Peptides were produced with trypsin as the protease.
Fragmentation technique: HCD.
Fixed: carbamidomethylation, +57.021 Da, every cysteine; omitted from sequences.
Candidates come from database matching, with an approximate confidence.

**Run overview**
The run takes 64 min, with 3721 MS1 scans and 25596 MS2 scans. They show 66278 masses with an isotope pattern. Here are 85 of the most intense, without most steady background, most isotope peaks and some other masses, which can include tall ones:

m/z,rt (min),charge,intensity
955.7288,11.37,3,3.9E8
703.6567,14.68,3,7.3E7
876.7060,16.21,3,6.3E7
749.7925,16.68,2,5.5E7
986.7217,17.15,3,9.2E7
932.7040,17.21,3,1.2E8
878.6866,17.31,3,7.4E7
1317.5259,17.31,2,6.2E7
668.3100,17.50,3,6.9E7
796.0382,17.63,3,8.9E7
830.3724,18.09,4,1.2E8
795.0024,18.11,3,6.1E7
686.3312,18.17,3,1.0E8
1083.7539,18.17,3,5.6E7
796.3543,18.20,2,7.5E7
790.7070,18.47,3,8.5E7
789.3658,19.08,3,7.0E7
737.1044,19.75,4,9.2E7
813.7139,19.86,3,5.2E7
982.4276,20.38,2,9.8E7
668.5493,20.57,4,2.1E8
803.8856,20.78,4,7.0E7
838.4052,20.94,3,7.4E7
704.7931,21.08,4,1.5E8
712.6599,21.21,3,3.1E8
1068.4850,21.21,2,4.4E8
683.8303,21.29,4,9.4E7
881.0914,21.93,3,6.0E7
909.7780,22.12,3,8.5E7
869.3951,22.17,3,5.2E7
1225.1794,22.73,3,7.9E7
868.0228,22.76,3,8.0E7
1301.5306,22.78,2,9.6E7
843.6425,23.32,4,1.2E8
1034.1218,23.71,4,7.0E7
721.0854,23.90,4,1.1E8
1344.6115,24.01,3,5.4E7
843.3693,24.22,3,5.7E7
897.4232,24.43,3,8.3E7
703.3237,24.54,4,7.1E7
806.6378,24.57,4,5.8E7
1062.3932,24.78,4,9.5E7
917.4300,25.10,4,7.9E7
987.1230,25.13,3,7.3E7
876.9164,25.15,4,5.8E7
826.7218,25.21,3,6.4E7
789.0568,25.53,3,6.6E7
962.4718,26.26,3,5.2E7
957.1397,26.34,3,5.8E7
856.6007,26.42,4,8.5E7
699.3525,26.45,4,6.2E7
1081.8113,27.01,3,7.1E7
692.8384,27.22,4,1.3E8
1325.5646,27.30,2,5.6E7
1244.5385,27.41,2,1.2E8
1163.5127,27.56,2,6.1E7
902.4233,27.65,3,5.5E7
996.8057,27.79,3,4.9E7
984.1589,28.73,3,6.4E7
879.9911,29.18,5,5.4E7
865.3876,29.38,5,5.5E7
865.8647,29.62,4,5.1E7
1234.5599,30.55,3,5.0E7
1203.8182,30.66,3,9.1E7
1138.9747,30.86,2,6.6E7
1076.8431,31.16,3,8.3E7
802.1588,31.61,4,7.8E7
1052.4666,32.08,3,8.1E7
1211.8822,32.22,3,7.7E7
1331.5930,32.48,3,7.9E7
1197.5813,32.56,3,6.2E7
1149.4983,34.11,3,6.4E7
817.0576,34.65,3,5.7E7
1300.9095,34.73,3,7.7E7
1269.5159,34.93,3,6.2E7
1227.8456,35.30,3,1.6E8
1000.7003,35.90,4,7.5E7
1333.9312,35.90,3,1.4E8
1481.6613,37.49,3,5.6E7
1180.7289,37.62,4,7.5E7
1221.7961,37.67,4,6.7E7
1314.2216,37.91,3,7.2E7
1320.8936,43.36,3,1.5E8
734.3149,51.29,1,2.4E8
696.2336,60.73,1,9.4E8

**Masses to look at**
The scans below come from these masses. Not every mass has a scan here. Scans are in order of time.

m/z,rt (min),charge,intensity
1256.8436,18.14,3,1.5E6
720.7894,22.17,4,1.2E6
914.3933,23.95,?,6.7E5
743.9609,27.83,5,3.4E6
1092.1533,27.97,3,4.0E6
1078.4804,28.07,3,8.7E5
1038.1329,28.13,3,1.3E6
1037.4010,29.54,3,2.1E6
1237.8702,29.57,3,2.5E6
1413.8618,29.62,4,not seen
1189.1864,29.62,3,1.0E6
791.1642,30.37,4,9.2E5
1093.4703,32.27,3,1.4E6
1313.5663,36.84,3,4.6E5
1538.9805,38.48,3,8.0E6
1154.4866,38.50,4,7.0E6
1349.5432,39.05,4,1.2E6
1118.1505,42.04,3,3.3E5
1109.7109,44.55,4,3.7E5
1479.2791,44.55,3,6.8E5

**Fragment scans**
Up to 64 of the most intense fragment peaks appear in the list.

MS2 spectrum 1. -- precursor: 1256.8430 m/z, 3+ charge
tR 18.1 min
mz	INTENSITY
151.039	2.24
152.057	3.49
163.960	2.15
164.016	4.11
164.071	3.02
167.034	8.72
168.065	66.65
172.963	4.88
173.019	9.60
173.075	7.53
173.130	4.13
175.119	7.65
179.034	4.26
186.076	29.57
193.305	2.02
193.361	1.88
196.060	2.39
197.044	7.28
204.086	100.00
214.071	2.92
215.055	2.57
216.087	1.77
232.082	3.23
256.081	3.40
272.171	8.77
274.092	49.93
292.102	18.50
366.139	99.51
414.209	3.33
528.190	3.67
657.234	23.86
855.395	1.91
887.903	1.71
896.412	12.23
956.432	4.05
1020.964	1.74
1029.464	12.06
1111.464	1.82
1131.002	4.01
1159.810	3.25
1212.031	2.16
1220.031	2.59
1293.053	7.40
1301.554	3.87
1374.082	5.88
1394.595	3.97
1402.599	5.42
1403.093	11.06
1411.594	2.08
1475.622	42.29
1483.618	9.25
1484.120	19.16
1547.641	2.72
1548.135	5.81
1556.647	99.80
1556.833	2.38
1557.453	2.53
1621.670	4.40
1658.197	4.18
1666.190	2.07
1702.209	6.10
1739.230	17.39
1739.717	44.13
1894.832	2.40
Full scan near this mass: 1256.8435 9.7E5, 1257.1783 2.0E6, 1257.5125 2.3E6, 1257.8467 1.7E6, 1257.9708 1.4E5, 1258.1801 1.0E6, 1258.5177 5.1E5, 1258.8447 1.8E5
Sequence: unidentified

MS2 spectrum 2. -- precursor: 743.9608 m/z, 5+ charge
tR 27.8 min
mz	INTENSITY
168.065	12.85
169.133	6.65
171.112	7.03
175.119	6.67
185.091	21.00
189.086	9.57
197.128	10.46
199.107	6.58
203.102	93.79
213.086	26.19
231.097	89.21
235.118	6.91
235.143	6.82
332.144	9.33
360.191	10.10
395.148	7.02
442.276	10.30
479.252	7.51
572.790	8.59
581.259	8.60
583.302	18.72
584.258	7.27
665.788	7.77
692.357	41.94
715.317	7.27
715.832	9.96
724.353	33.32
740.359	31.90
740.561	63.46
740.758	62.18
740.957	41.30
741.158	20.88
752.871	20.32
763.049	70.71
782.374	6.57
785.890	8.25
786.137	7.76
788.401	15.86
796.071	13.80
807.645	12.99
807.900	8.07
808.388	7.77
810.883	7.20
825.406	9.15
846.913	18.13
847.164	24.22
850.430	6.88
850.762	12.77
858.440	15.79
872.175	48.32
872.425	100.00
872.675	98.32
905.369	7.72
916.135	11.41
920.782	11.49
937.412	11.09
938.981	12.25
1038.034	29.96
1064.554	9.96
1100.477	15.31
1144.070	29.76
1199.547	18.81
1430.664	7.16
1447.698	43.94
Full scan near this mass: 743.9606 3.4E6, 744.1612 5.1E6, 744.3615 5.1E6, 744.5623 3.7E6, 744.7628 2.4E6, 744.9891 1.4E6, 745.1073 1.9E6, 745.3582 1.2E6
Sequence: TETSASPHCPVYVPDPTSTIKPGPNSHNSNTPGIR
Assignment confidence: probable, 90%
Could also be: none in contention
Ions assigned:
- PV-CO internal, 169.133
- GI internal, 171.112
- y1, 175.119
- SP internal, 185.091
- TS internal, 189.086
- PV internal, 197.128
- PT internal, 199.107
- a2, 203.102
- b2-H2O, 213.086
- b2, 231.097
- PH internal, 235.118
- b3, 332.144
- PVY internal, 360.191
- PHC internal, 395.148
- y4, 442.276
- b11^2, 584.258
- b12^2, 665.788
- y20^3, 692.357
- b13^2, 715.317
- y14^2, 724.353
- p-H2O^5, 740.359
- p-H2O^5 isotope, 740.561
- p-H2O^5 2nd isotope, 740.758
- p-H2O^5 3rd isotope, 740.957
- y22^3, 763.049
- y15^2, 788.401
- y23^3, 796.071
- b23^3, 808.388
- y24^3, 850.430
- y24^3 isotope, 850.762
- y8, 858.440
- y18^2, 938.981
- y20^2, 1038.034
- y22^2, 1144.070
- y14-NH3, 1430.664
- y14, 1447.698

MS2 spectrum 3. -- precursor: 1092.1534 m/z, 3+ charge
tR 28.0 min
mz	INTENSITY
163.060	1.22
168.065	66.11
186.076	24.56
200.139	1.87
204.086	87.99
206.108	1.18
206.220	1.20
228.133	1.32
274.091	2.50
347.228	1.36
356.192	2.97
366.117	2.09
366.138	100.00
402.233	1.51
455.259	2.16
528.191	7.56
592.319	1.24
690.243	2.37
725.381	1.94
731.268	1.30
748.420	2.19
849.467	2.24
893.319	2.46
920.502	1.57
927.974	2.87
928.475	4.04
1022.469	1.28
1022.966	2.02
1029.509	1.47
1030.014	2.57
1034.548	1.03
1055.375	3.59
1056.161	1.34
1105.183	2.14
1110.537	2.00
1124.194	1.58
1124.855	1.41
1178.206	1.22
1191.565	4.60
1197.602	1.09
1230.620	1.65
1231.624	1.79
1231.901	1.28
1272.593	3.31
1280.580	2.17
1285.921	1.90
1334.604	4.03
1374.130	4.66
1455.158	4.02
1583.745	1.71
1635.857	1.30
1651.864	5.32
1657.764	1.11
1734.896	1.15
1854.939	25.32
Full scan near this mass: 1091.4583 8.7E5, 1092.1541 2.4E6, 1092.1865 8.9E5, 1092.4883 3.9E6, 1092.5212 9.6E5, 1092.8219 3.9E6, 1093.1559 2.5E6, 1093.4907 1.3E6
Sequence: NLQVYN(+1622.58)ATSNSLTVK
Assignment confidence: probable, 90%
Could also be: none in contention
Ions assigned:
- HexNAc-2H2O, 168.065
- HexNAc-H2O, 186.076
- a2, 200.139
- HexNAc, 204.086
- b2, 228.133
- y3, 347.228
- b3, 356.192
- HexHexNAc, 366.138
- b4, 455.259
- Hex2HexNAc, 528.191
- y7, 748.420
- y8, 849.467
- y9, 920.502
- Y1^2, 927.974
- Y1^2 isotope, 928.475
- Y2^2, 1029.509
- Y2^2 isotope, 1030.014
- y10, 1034.548
- Y3^2, 1110.537
- Y4^2, 1191.565
- y11, 1197.602
- Y5^2, 1272.593
- Y0, 1651.864
- Y1, 1854.939

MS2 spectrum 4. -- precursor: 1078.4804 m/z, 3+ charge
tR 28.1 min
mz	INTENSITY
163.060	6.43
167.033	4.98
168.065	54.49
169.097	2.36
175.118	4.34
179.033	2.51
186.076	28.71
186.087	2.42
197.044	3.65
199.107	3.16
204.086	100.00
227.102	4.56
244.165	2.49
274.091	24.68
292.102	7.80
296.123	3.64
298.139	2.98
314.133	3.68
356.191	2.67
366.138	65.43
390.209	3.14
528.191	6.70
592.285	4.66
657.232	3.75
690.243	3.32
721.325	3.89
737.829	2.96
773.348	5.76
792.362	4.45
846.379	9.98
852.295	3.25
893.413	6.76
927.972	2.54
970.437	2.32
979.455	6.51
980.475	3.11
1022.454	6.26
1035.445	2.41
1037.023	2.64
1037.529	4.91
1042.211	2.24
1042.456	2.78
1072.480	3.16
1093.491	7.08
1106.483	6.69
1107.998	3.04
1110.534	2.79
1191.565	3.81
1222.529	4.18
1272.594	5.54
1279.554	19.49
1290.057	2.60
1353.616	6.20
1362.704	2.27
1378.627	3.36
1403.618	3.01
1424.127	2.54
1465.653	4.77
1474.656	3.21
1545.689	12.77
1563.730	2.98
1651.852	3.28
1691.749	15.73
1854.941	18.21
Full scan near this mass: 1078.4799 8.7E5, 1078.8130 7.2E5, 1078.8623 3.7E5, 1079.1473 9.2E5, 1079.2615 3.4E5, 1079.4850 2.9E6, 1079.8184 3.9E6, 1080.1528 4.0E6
Sequence: no confident match

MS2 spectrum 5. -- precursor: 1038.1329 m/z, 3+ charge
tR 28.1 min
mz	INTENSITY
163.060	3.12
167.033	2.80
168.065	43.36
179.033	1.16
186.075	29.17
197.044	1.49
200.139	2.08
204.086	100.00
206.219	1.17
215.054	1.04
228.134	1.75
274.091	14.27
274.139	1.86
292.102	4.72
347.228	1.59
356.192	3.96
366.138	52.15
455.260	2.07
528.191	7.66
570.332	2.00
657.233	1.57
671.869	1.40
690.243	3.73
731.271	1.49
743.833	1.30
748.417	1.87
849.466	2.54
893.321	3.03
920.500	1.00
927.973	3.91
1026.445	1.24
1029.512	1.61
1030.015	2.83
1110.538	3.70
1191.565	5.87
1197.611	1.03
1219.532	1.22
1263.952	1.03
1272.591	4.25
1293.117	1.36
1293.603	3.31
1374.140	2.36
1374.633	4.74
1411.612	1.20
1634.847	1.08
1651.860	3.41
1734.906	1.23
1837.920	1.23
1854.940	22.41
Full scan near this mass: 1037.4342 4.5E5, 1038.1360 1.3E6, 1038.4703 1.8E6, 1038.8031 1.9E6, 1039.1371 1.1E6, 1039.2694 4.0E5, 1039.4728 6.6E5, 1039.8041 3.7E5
Sequence: NLQVYNATSNSLTVK plus an N-glycan near 1461 Da; its composition is open
Assignment confidence: probable, 90%
Could also be: none in contention
Ions assigned:
- HexNAc-2H2O, 168.065
- HexNAc-H2O, 186.075
- a2, 200.139
- HexNAc, 204.086
- b2, 228.134
- y3, 347.228
- b3, 356.192
- HexHexNAc, 366.138
- b4, 455.260
- Hex2HexNAc, 528.191
- y7, 748.417
- y8, 849.466
- y9, 920.500
- Y1^2, 927.973
- Y2^2, 1029.512
- Y2^2 isotope, 1030.015
- Y3^2, 1110.538
- Y4^2, 1191.565
- y11, 1197.611
- Y5^2, 1272.591
- Y0, 1651.860
- Y1, 1854.940

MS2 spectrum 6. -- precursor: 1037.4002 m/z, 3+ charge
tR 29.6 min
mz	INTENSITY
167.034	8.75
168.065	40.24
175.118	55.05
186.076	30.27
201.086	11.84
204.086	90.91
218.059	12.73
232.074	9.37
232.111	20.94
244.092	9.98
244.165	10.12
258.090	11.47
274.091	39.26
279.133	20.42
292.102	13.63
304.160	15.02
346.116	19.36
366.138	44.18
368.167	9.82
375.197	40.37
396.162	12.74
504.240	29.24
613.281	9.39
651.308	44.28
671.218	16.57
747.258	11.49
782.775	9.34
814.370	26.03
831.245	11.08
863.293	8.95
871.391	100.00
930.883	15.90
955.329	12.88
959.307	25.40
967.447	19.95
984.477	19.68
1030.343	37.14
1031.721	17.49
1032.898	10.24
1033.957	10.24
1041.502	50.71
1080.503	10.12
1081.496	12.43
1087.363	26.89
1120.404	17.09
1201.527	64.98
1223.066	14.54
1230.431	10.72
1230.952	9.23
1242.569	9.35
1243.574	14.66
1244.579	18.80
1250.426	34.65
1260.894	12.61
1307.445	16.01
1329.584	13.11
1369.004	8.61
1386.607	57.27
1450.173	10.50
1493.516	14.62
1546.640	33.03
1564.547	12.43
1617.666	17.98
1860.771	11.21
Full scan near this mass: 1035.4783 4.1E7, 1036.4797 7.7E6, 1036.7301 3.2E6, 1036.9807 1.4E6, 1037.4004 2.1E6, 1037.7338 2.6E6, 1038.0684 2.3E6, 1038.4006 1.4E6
Sequence: GGSGHCDCQAGYGGEACGQCGLGYFEAER
Assignment confidence: confident, 99%
Could also be: none in contention
Ions assigned:
- y1, 175.118
- EA internal, 201.086
- CG internal, 218.059
- AC internal, 232.074
- GGE internal, 244.092
- y2, 304.160
- CGQ internal, 346.116
- a5, 368.167
- y3, 375.197
- b5, 396.162
- y4, 504.240
- y5, 651.308
- b7, 671.218
- b15^2, 747.258
- b16^2, 782.775
- y6, 814.370
- b8, 831.245
- y7, 871.391
- y17^2, 930.883
- b19^2, 955.329
- b9, 959.307
- y8-NH3, 967.447
- y8, 984.477
- b10, 1030.343
- p-NH3^3, 1031.721
- y9, 1041.502
- b11, 1087.363
- b22^2, 1120.404
- y10, 1201.527
- b24^2, 1230.431
- b12, 1250.426
- b13, 1307.445
- y11, 1329.584
- y12, 1386.607
- b15, 1493.516
- y13, 1546.640
- b16, 1564.547
- y14, 1617.666
- y17, 1860.771

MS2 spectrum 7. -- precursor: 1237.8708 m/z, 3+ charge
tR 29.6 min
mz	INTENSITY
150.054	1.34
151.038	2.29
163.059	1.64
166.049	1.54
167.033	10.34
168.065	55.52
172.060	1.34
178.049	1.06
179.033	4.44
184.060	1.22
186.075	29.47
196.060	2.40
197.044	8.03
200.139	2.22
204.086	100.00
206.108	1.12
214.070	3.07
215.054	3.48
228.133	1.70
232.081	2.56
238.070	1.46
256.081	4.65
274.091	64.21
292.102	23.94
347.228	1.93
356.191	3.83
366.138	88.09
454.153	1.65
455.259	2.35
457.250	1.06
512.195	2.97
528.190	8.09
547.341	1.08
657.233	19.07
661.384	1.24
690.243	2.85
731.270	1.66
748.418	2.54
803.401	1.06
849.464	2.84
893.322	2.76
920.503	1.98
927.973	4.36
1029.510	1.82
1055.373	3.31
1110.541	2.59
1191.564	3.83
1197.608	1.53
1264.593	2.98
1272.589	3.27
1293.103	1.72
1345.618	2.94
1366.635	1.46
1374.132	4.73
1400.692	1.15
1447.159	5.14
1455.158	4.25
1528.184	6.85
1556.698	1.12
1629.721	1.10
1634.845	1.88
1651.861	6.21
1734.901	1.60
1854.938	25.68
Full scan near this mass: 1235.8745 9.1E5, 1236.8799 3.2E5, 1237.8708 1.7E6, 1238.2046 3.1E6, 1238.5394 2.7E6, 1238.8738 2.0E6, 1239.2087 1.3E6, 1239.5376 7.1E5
Sequence: NLQVYN(+2059.73)ATSNSLTVK
Assignment confidence: probable, 90%
Could also be: none in contention
Ions assigned:
- HexNAc-2H2O, 168.065
- HexNAc-H2O, 186.075
- a2, 200.139
- HexNAc, 204.086
- b2, 228.133
- NeuAc-H2O, 274.091
- NeuAc, 292.102
- y3, 347.228
- b3, 356.191
- HexHexNAc, 366.138
- b4, 455.259
- HexHexNAcFuc, 512.195
- Hex2HexNAc, 528.190
- y5, 547.341
- HexHexNAcNeuAc, 657.233
- y6, 661.384
- y7, 748.418
- b7, 803.401
- y8, 849.464
- y9, 920.503
- Y1^2, 927.973
- Y2^2, 1029.510
- Y3^2, 1110.541
- Y4^2, 1191.564
- y11, 1197.608
- Y5^2, 1272.589
- Y0, 1651.861
- Y1, 1854.938

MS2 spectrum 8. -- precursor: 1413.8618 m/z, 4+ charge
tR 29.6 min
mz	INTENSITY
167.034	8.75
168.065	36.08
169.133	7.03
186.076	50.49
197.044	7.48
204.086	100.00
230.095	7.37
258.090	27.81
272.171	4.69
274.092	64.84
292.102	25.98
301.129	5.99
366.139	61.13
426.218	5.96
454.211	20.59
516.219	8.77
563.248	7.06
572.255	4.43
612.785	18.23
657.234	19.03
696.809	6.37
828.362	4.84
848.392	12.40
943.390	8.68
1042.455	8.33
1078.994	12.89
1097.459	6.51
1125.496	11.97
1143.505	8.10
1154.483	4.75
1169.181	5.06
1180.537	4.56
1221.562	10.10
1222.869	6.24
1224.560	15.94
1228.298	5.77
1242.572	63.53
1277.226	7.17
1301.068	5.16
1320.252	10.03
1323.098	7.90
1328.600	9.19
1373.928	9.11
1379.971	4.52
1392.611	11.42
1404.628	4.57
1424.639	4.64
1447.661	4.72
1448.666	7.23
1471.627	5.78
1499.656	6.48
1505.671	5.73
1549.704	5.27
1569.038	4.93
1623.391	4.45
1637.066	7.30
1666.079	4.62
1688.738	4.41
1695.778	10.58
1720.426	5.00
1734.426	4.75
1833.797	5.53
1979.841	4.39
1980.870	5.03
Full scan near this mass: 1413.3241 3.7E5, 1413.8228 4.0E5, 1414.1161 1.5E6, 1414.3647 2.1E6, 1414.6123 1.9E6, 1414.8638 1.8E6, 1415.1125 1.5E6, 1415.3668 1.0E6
Sequence: not identified

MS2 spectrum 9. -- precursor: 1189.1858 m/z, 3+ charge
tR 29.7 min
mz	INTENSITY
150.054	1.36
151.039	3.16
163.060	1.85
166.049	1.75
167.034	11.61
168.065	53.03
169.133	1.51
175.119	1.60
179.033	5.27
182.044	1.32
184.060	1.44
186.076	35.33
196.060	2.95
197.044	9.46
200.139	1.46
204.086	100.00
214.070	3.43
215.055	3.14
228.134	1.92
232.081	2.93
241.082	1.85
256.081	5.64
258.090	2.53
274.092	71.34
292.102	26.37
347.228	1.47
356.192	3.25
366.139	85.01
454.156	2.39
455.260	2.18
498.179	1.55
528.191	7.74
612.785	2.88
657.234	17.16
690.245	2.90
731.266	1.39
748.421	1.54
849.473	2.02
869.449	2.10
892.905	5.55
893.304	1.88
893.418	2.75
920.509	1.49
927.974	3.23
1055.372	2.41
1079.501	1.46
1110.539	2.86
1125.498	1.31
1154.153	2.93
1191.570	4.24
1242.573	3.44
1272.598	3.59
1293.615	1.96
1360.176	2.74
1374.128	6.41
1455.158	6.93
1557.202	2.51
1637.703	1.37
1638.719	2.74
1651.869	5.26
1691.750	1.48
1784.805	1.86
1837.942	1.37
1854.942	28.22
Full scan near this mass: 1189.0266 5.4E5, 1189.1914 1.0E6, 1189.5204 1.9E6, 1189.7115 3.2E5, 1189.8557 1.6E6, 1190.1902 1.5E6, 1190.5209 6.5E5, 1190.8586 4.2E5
Sequence: NLQVYN(+1913.68)ATSNSLTVK
Assignment confidence: probable, 90%
Could also be: none in contention
Ions assigned:
- HexNAc-2H2O, 168.065
- HexNAc-H2O, 186.076
- a2, 200.139
- HexNAc, 204.086
- b2, 228.134
- NeuAc-H2O, 274.092
- NeuAc, 292.102
- y3, 347.228
- b3, 356.192
- HexHexNAc, 366.139
- b4, 455.260
- Hex2HexNAc, 528.191
- HexHexNAcNeuAc, 657.234
- y7, 748.421
- y8, 849.473
- y9, 920.509
- Y1^2, 927.974
- Y3^2, 1110.539
- Y4^2, 1191.570
- Y5^2, 1272.598
- Y0, 1651.869
- Y1, 1854.942

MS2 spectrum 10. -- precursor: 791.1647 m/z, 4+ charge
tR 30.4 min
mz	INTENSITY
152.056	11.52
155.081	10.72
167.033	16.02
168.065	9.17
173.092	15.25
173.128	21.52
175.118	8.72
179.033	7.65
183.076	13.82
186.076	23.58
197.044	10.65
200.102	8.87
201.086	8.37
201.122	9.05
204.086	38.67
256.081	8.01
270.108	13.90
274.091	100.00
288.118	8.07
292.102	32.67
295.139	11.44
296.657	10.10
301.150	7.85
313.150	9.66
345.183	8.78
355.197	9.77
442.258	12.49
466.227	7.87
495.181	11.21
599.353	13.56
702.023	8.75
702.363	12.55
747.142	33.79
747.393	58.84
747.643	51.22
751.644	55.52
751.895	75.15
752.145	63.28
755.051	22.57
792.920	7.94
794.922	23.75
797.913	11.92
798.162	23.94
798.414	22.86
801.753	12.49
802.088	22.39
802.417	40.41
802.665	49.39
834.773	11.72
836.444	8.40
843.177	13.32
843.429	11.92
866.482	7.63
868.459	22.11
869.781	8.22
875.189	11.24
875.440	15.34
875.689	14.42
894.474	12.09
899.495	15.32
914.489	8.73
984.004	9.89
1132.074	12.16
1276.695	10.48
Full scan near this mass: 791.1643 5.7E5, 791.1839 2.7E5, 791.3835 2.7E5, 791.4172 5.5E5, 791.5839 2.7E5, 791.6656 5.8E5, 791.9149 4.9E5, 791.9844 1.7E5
Sequence: QATPPPPPLPSQYAQPSQPVTSASLHIHSK
Assignment confidence: possible, 60%
Could also be: anything else - possible, 40%
Ions assigned:
- b2-NH3, 183.076
- b2, 200.102
- b3, 301.150
- y21^3, 755.051
- y15^2, 794.922
- y17^2, 894.474
- b9, 899.495
- y21^2, 1132.074
- y12, 1276.695

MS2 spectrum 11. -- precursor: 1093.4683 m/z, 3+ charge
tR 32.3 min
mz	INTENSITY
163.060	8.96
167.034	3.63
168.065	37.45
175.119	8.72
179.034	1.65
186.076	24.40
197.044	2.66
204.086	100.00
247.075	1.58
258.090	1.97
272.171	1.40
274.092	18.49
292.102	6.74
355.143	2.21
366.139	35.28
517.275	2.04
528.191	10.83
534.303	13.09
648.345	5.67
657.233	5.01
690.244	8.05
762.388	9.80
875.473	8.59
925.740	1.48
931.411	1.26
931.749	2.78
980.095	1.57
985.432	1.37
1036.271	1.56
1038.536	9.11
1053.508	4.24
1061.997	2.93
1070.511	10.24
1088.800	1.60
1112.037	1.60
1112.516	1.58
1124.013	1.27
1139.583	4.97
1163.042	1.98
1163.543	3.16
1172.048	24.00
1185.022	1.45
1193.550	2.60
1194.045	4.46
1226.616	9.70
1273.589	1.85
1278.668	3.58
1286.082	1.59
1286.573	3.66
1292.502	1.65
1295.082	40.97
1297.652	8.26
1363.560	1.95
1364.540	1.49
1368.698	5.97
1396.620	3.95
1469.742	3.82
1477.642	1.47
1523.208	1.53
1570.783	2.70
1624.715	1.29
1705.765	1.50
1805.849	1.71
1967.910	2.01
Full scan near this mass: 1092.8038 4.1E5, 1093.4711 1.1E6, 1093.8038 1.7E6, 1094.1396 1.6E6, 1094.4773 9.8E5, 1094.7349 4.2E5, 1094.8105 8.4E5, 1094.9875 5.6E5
Sequence: MDPPCTNTTAASTYLNNPYVR, glycosylated (about 892 Da of glycan, composition uncertain)
Assignment confidence: probable, 90%
Could also be: none in contention
Ions assigned:
- HexNAc-2H2O, 168.065
- y1, 175.119
- HexNAc-H2O, 186.076
- HexNAc, 204.086
- b2, 247.075
- PC internal, 258.090
- PPC internal, 355.143
- HexHexNAc, 366.139
- y4-NH3, 517.275
- Hex2HexNAc, 528.191
- y4, 534.303
- y5, 648.345
- y6, 762.388
- y7, 875.473
- Y2^3, 931.411
- Y2^3 isotope, 931.749
- Y3^3, 985.432
- y8, 1038.536
- y19-NH3^2, 1061.997
- y19^2, 1070.511
- y9, 1139.583
- Y0^2, 1193.550
- Y0^2 isotope, 1194.045
- y10, 1226.616
- Y1^2, 1295.082
- y11, 1297.652
- y12, 1368.698
- Y2^2, 1396.620
- y13, 1469.742
- Y3^2, 1477.642
- y14, 1570.783

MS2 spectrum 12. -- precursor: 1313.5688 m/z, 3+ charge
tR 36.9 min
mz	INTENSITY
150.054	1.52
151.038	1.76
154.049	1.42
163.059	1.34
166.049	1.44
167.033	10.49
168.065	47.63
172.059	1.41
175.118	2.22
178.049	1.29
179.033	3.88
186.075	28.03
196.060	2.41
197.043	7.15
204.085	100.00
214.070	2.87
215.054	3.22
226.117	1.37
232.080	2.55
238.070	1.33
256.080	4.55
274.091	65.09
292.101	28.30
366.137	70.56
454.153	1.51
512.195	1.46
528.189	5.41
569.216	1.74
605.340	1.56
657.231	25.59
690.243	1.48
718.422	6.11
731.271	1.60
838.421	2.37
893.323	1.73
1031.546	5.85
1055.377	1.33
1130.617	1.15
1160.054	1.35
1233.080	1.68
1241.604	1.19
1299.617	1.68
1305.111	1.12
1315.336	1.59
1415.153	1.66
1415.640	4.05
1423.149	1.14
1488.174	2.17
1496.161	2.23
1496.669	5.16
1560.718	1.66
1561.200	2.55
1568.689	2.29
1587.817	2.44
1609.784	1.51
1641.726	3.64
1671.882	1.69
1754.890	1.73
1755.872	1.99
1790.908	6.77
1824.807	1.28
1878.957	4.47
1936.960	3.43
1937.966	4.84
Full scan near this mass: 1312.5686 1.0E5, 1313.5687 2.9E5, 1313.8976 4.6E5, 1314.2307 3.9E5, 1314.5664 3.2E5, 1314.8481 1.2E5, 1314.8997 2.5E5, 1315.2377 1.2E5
Sequence: N(+2350.83)LTEVPTDLPAYVR
Assignment confidence: probable, 90%
Could also be: none in contention
Ions assigned:
- HexNAc-2H2O, 168.065
- y1, 175.118
- HexNAc-H2O, 186.075
- HexNAc, 204.085
- NeuAc-H2O, 274.091
- NeuAc, 292.101
- HexHexNAc, 366.137
- HexHexNAcFuc, 512.195
- Hex2HexNAc, 528.189
- y5, 605.340
- HexHexNAcNeuAc, 657.231
- y6, 718.422
- y9, 1031.546
- y10, 1130.617
- Y0, 1587.817
- Y1, 1790.908
- Y1+Fuc, 1936.960
- Y1+Fuc isotope, 1937.966

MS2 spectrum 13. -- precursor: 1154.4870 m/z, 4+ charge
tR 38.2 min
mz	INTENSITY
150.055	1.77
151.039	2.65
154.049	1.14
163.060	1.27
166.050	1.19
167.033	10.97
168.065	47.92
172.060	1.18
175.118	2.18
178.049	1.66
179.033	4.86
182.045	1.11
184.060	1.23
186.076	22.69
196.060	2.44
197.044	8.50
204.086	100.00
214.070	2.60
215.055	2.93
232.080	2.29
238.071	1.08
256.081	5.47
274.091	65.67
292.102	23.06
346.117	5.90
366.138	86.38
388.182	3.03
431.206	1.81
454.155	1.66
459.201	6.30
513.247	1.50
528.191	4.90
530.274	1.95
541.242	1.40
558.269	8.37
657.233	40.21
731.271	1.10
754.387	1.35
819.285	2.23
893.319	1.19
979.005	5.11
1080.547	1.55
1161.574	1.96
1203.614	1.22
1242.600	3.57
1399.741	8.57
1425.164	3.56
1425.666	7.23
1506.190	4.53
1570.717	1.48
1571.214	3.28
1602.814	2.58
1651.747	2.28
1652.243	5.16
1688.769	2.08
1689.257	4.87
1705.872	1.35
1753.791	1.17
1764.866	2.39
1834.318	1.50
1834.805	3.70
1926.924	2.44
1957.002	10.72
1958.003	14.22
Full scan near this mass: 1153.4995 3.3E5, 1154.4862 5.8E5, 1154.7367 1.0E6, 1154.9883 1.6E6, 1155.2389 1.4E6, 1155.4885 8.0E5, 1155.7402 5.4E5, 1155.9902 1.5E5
Sequence: none found

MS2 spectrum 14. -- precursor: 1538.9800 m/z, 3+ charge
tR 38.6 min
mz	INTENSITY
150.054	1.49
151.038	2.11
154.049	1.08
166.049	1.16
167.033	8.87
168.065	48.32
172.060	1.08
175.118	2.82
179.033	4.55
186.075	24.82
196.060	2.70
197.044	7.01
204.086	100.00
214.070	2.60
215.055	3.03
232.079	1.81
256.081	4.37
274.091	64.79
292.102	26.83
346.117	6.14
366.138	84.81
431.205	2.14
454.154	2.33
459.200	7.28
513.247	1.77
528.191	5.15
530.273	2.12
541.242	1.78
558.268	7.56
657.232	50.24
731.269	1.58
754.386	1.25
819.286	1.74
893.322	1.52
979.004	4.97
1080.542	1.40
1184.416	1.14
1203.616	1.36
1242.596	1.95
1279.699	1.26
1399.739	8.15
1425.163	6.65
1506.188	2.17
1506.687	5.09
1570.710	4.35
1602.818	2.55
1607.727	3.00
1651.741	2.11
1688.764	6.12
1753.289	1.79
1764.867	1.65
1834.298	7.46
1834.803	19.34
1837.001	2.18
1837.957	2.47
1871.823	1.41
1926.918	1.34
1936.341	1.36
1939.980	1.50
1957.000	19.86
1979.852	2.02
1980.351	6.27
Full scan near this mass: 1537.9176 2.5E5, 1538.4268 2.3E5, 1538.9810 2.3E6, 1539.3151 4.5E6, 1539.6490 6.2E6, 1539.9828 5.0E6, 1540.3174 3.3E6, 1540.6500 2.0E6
Sequence: unassigned

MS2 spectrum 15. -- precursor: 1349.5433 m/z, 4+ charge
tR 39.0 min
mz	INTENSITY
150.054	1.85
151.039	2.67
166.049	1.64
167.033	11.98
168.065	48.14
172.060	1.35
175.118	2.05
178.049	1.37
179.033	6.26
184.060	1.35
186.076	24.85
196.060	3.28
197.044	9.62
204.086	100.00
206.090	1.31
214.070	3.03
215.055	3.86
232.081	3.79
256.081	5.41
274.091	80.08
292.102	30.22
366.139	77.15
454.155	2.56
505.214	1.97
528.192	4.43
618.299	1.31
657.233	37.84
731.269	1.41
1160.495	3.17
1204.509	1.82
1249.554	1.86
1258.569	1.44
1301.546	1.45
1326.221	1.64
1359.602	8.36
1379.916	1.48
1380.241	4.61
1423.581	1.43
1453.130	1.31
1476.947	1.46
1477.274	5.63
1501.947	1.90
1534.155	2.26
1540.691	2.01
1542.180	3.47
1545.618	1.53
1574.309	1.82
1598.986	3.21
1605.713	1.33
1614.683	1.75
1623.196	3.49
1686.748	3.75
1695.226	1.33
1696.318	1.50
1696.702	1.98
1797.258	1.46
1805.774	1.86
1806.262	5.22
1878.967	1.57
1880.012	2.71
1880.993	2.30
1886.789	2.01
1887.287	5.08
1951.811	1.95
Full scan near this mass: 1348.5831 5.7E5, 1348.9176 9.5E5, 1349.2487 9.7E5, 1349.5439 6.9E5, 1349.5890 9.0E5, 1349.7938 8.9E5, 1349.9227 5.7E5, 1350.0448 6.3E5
Sequence: unidentified

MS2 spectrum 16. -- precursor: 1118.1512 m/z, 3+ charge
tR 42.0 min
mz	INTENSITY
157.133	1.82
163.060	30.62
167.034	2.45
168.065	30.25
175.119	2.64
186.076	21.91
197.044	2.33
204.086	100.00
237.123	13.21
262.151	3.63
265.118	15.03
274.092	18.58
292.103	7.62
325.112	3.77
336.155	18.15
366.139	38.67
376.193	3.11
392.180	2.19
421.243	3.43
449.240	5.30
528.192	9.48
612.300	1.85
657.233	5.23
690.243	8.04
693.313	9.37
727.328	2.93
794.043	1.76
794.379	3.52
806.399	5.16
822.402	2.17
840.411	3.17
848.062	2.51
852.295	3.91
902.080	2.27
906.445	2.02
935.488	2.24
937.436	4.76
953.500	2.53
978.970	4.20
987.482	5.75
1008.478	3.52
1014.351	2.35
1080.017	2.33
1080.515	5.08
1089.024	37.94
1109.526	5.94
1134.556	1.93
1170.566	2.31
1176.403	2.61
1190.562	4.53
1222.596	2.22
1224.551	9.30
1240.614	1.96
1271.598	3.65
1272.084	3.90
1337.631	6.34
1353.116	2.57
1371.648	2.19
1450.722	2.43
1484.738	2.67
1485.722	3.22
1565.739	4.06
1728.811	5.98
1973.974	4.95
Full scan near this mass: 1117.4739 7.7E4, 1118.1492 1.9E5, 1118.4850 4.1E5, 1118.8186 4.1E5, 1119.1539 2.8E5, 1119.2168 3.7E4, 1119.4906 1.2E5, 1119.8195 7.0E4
Sequence: TYAIYDLLDTAMINNSR carrying about 1378 Da of N-glycan of unsettled composition
Assignment confidence: probable, 90%
Could also be: none in contention
Ions assigned:
- HexNAc-2H2O, 168.065
- y1, 175.119
- HexNAc-H2O, 186.076
- HexNAc, 204.086
- a2, 237.123
- y2, 262.151
- b2, 265.118
- b3, 336.155
- HexHexNAc, 366.139
- y3, 376.193
- IYD internal, 392.180
- a4, 421.243
- b4, 449.240
- Hex2HexNAc, 528.192
- b5, 612.300
- b6, 727.328
- Y2^3, 794.043
- Y2^3 isotope, 794.379
- b7-H2O, 822.402
- b7, 840.411
- Y3^3, 848.062
- Y4^3, 902.080
- y8, 906.445
- b8-H2O, 935.488
- b8, 953.500
- Y0^2, 987.482
- Y1^2, 1089.024
- y10, 1134.556
- Y2^2, 1190.562
- b11-H2O, 1222.596
- b11, 1240.614
- Y3^2, 1271.598
- b12, 1371.648
- b13, 1484.738
- Y0, 1973.974

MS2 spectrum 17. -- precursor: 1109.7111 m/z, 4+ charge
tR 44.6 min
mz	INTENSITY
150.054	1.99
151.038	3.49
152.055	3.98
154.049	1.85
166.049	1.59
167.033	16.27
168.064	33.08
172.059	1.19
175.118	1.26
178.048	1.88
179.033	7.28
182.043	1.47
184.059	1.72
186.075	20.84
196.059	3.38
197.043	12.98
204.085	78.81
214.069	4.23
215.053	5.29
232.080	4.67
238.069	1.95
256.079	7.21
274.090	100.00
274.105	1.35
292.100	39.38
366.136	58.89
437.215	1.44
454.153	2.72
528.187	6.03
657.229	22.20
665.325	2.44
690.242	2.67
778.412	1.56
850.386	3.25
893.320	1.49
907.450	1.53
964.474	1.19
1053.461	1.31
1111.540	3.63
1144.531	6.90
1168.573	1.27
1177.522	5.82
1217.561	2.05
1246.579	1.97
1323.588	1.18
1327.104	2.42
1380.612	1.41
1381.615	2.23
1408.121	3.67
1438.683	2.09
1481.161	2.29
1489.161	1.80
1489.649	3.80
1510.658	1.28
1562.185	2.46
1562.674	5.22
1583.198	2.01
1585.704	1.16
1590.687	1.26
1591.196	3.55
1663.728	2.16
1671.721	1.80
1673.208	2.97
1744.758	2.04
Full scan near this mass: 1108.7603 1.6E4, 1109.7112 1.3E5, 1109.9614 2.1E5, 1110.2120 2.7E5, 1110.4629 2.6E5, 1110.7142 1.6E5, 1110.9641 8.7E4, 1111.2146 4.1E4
Sequence: LDAFFALEGFPTEPN(+2350.83)SSSR
Assignment confidence: probable, 90%
Could also be: none in contention
Ions assigned:
- HexNAc-2H2O, 168.064
- y1, 175.118
- HexNAc-H2O, 186.075
- HexNAc, 204.085
- NeuAc-H2O, 274.090
- NeuAc, 292.100
- HexHexNAc, 366.136
- AFFA internal, 437.215
- Hex2HexNAc, 528.187
- HexHexNAcNeuAc, 657.229
- b6, 665.325
- b7, 778.412
- b8, 907.450
- b9, 964.474
- b10, 1111.540
- Y1^2, 1144.531
- Y1+Fuc^2, 1217.561
- Y3^2, 1327.104
- Y4^2, 1408.121
- b13, 1438.683
- Y5^2, 1489.161

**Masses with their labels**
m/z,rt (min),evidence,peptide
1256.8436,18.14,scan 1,unassigned
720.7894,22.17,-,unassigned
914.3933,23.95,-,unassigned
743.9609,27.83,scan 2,TETSASPHCPVYVPDPTSTIKPGPNSHNSNTPGIR
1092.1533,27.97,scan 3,NLQVYN(+1622.58)ATSNSLTVK
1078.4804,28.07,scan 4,unassigned
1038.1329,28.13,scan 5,NLQVYNATSNSLTVK carrying about 1461 Da of N-glycan of unsettled composition
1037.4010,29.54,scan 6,GGSGHCDCQAGYGGEACGQCGLGYFEAER
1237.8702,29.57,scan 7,NLQVYN(+2059.73)ATSNSLTVK
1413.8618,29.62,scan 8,unassigned
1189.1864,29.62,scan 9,NLQVYN(+1913.68)ATSNSLTVK
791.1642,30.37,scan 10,QATPPPPPLPSQYAQPSQPVTSASLHIHSK (uncertain)
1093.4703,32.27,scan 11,MDPPCTNTTAASTYLNNPYVR carrying about 892 Da of N-glycan of unsettled composition
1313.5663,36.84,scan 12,N(+2350.83)LTEVPTDLPAYVR
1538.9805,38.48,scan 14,unassigned
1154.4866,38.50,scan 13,unassigned
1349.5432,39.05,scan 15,unassigned
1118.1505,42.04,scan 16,TYAIYDLLDTAMINNSR carrying about 1378 Da of N-glycan of unsettled composition
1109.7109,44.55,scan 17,LDAFFALEGFPTEPN(+2350.83)SSSR
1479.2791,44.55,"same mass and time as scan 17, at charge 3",LDAFFALEGFPTEPN(+2350.83)SSSR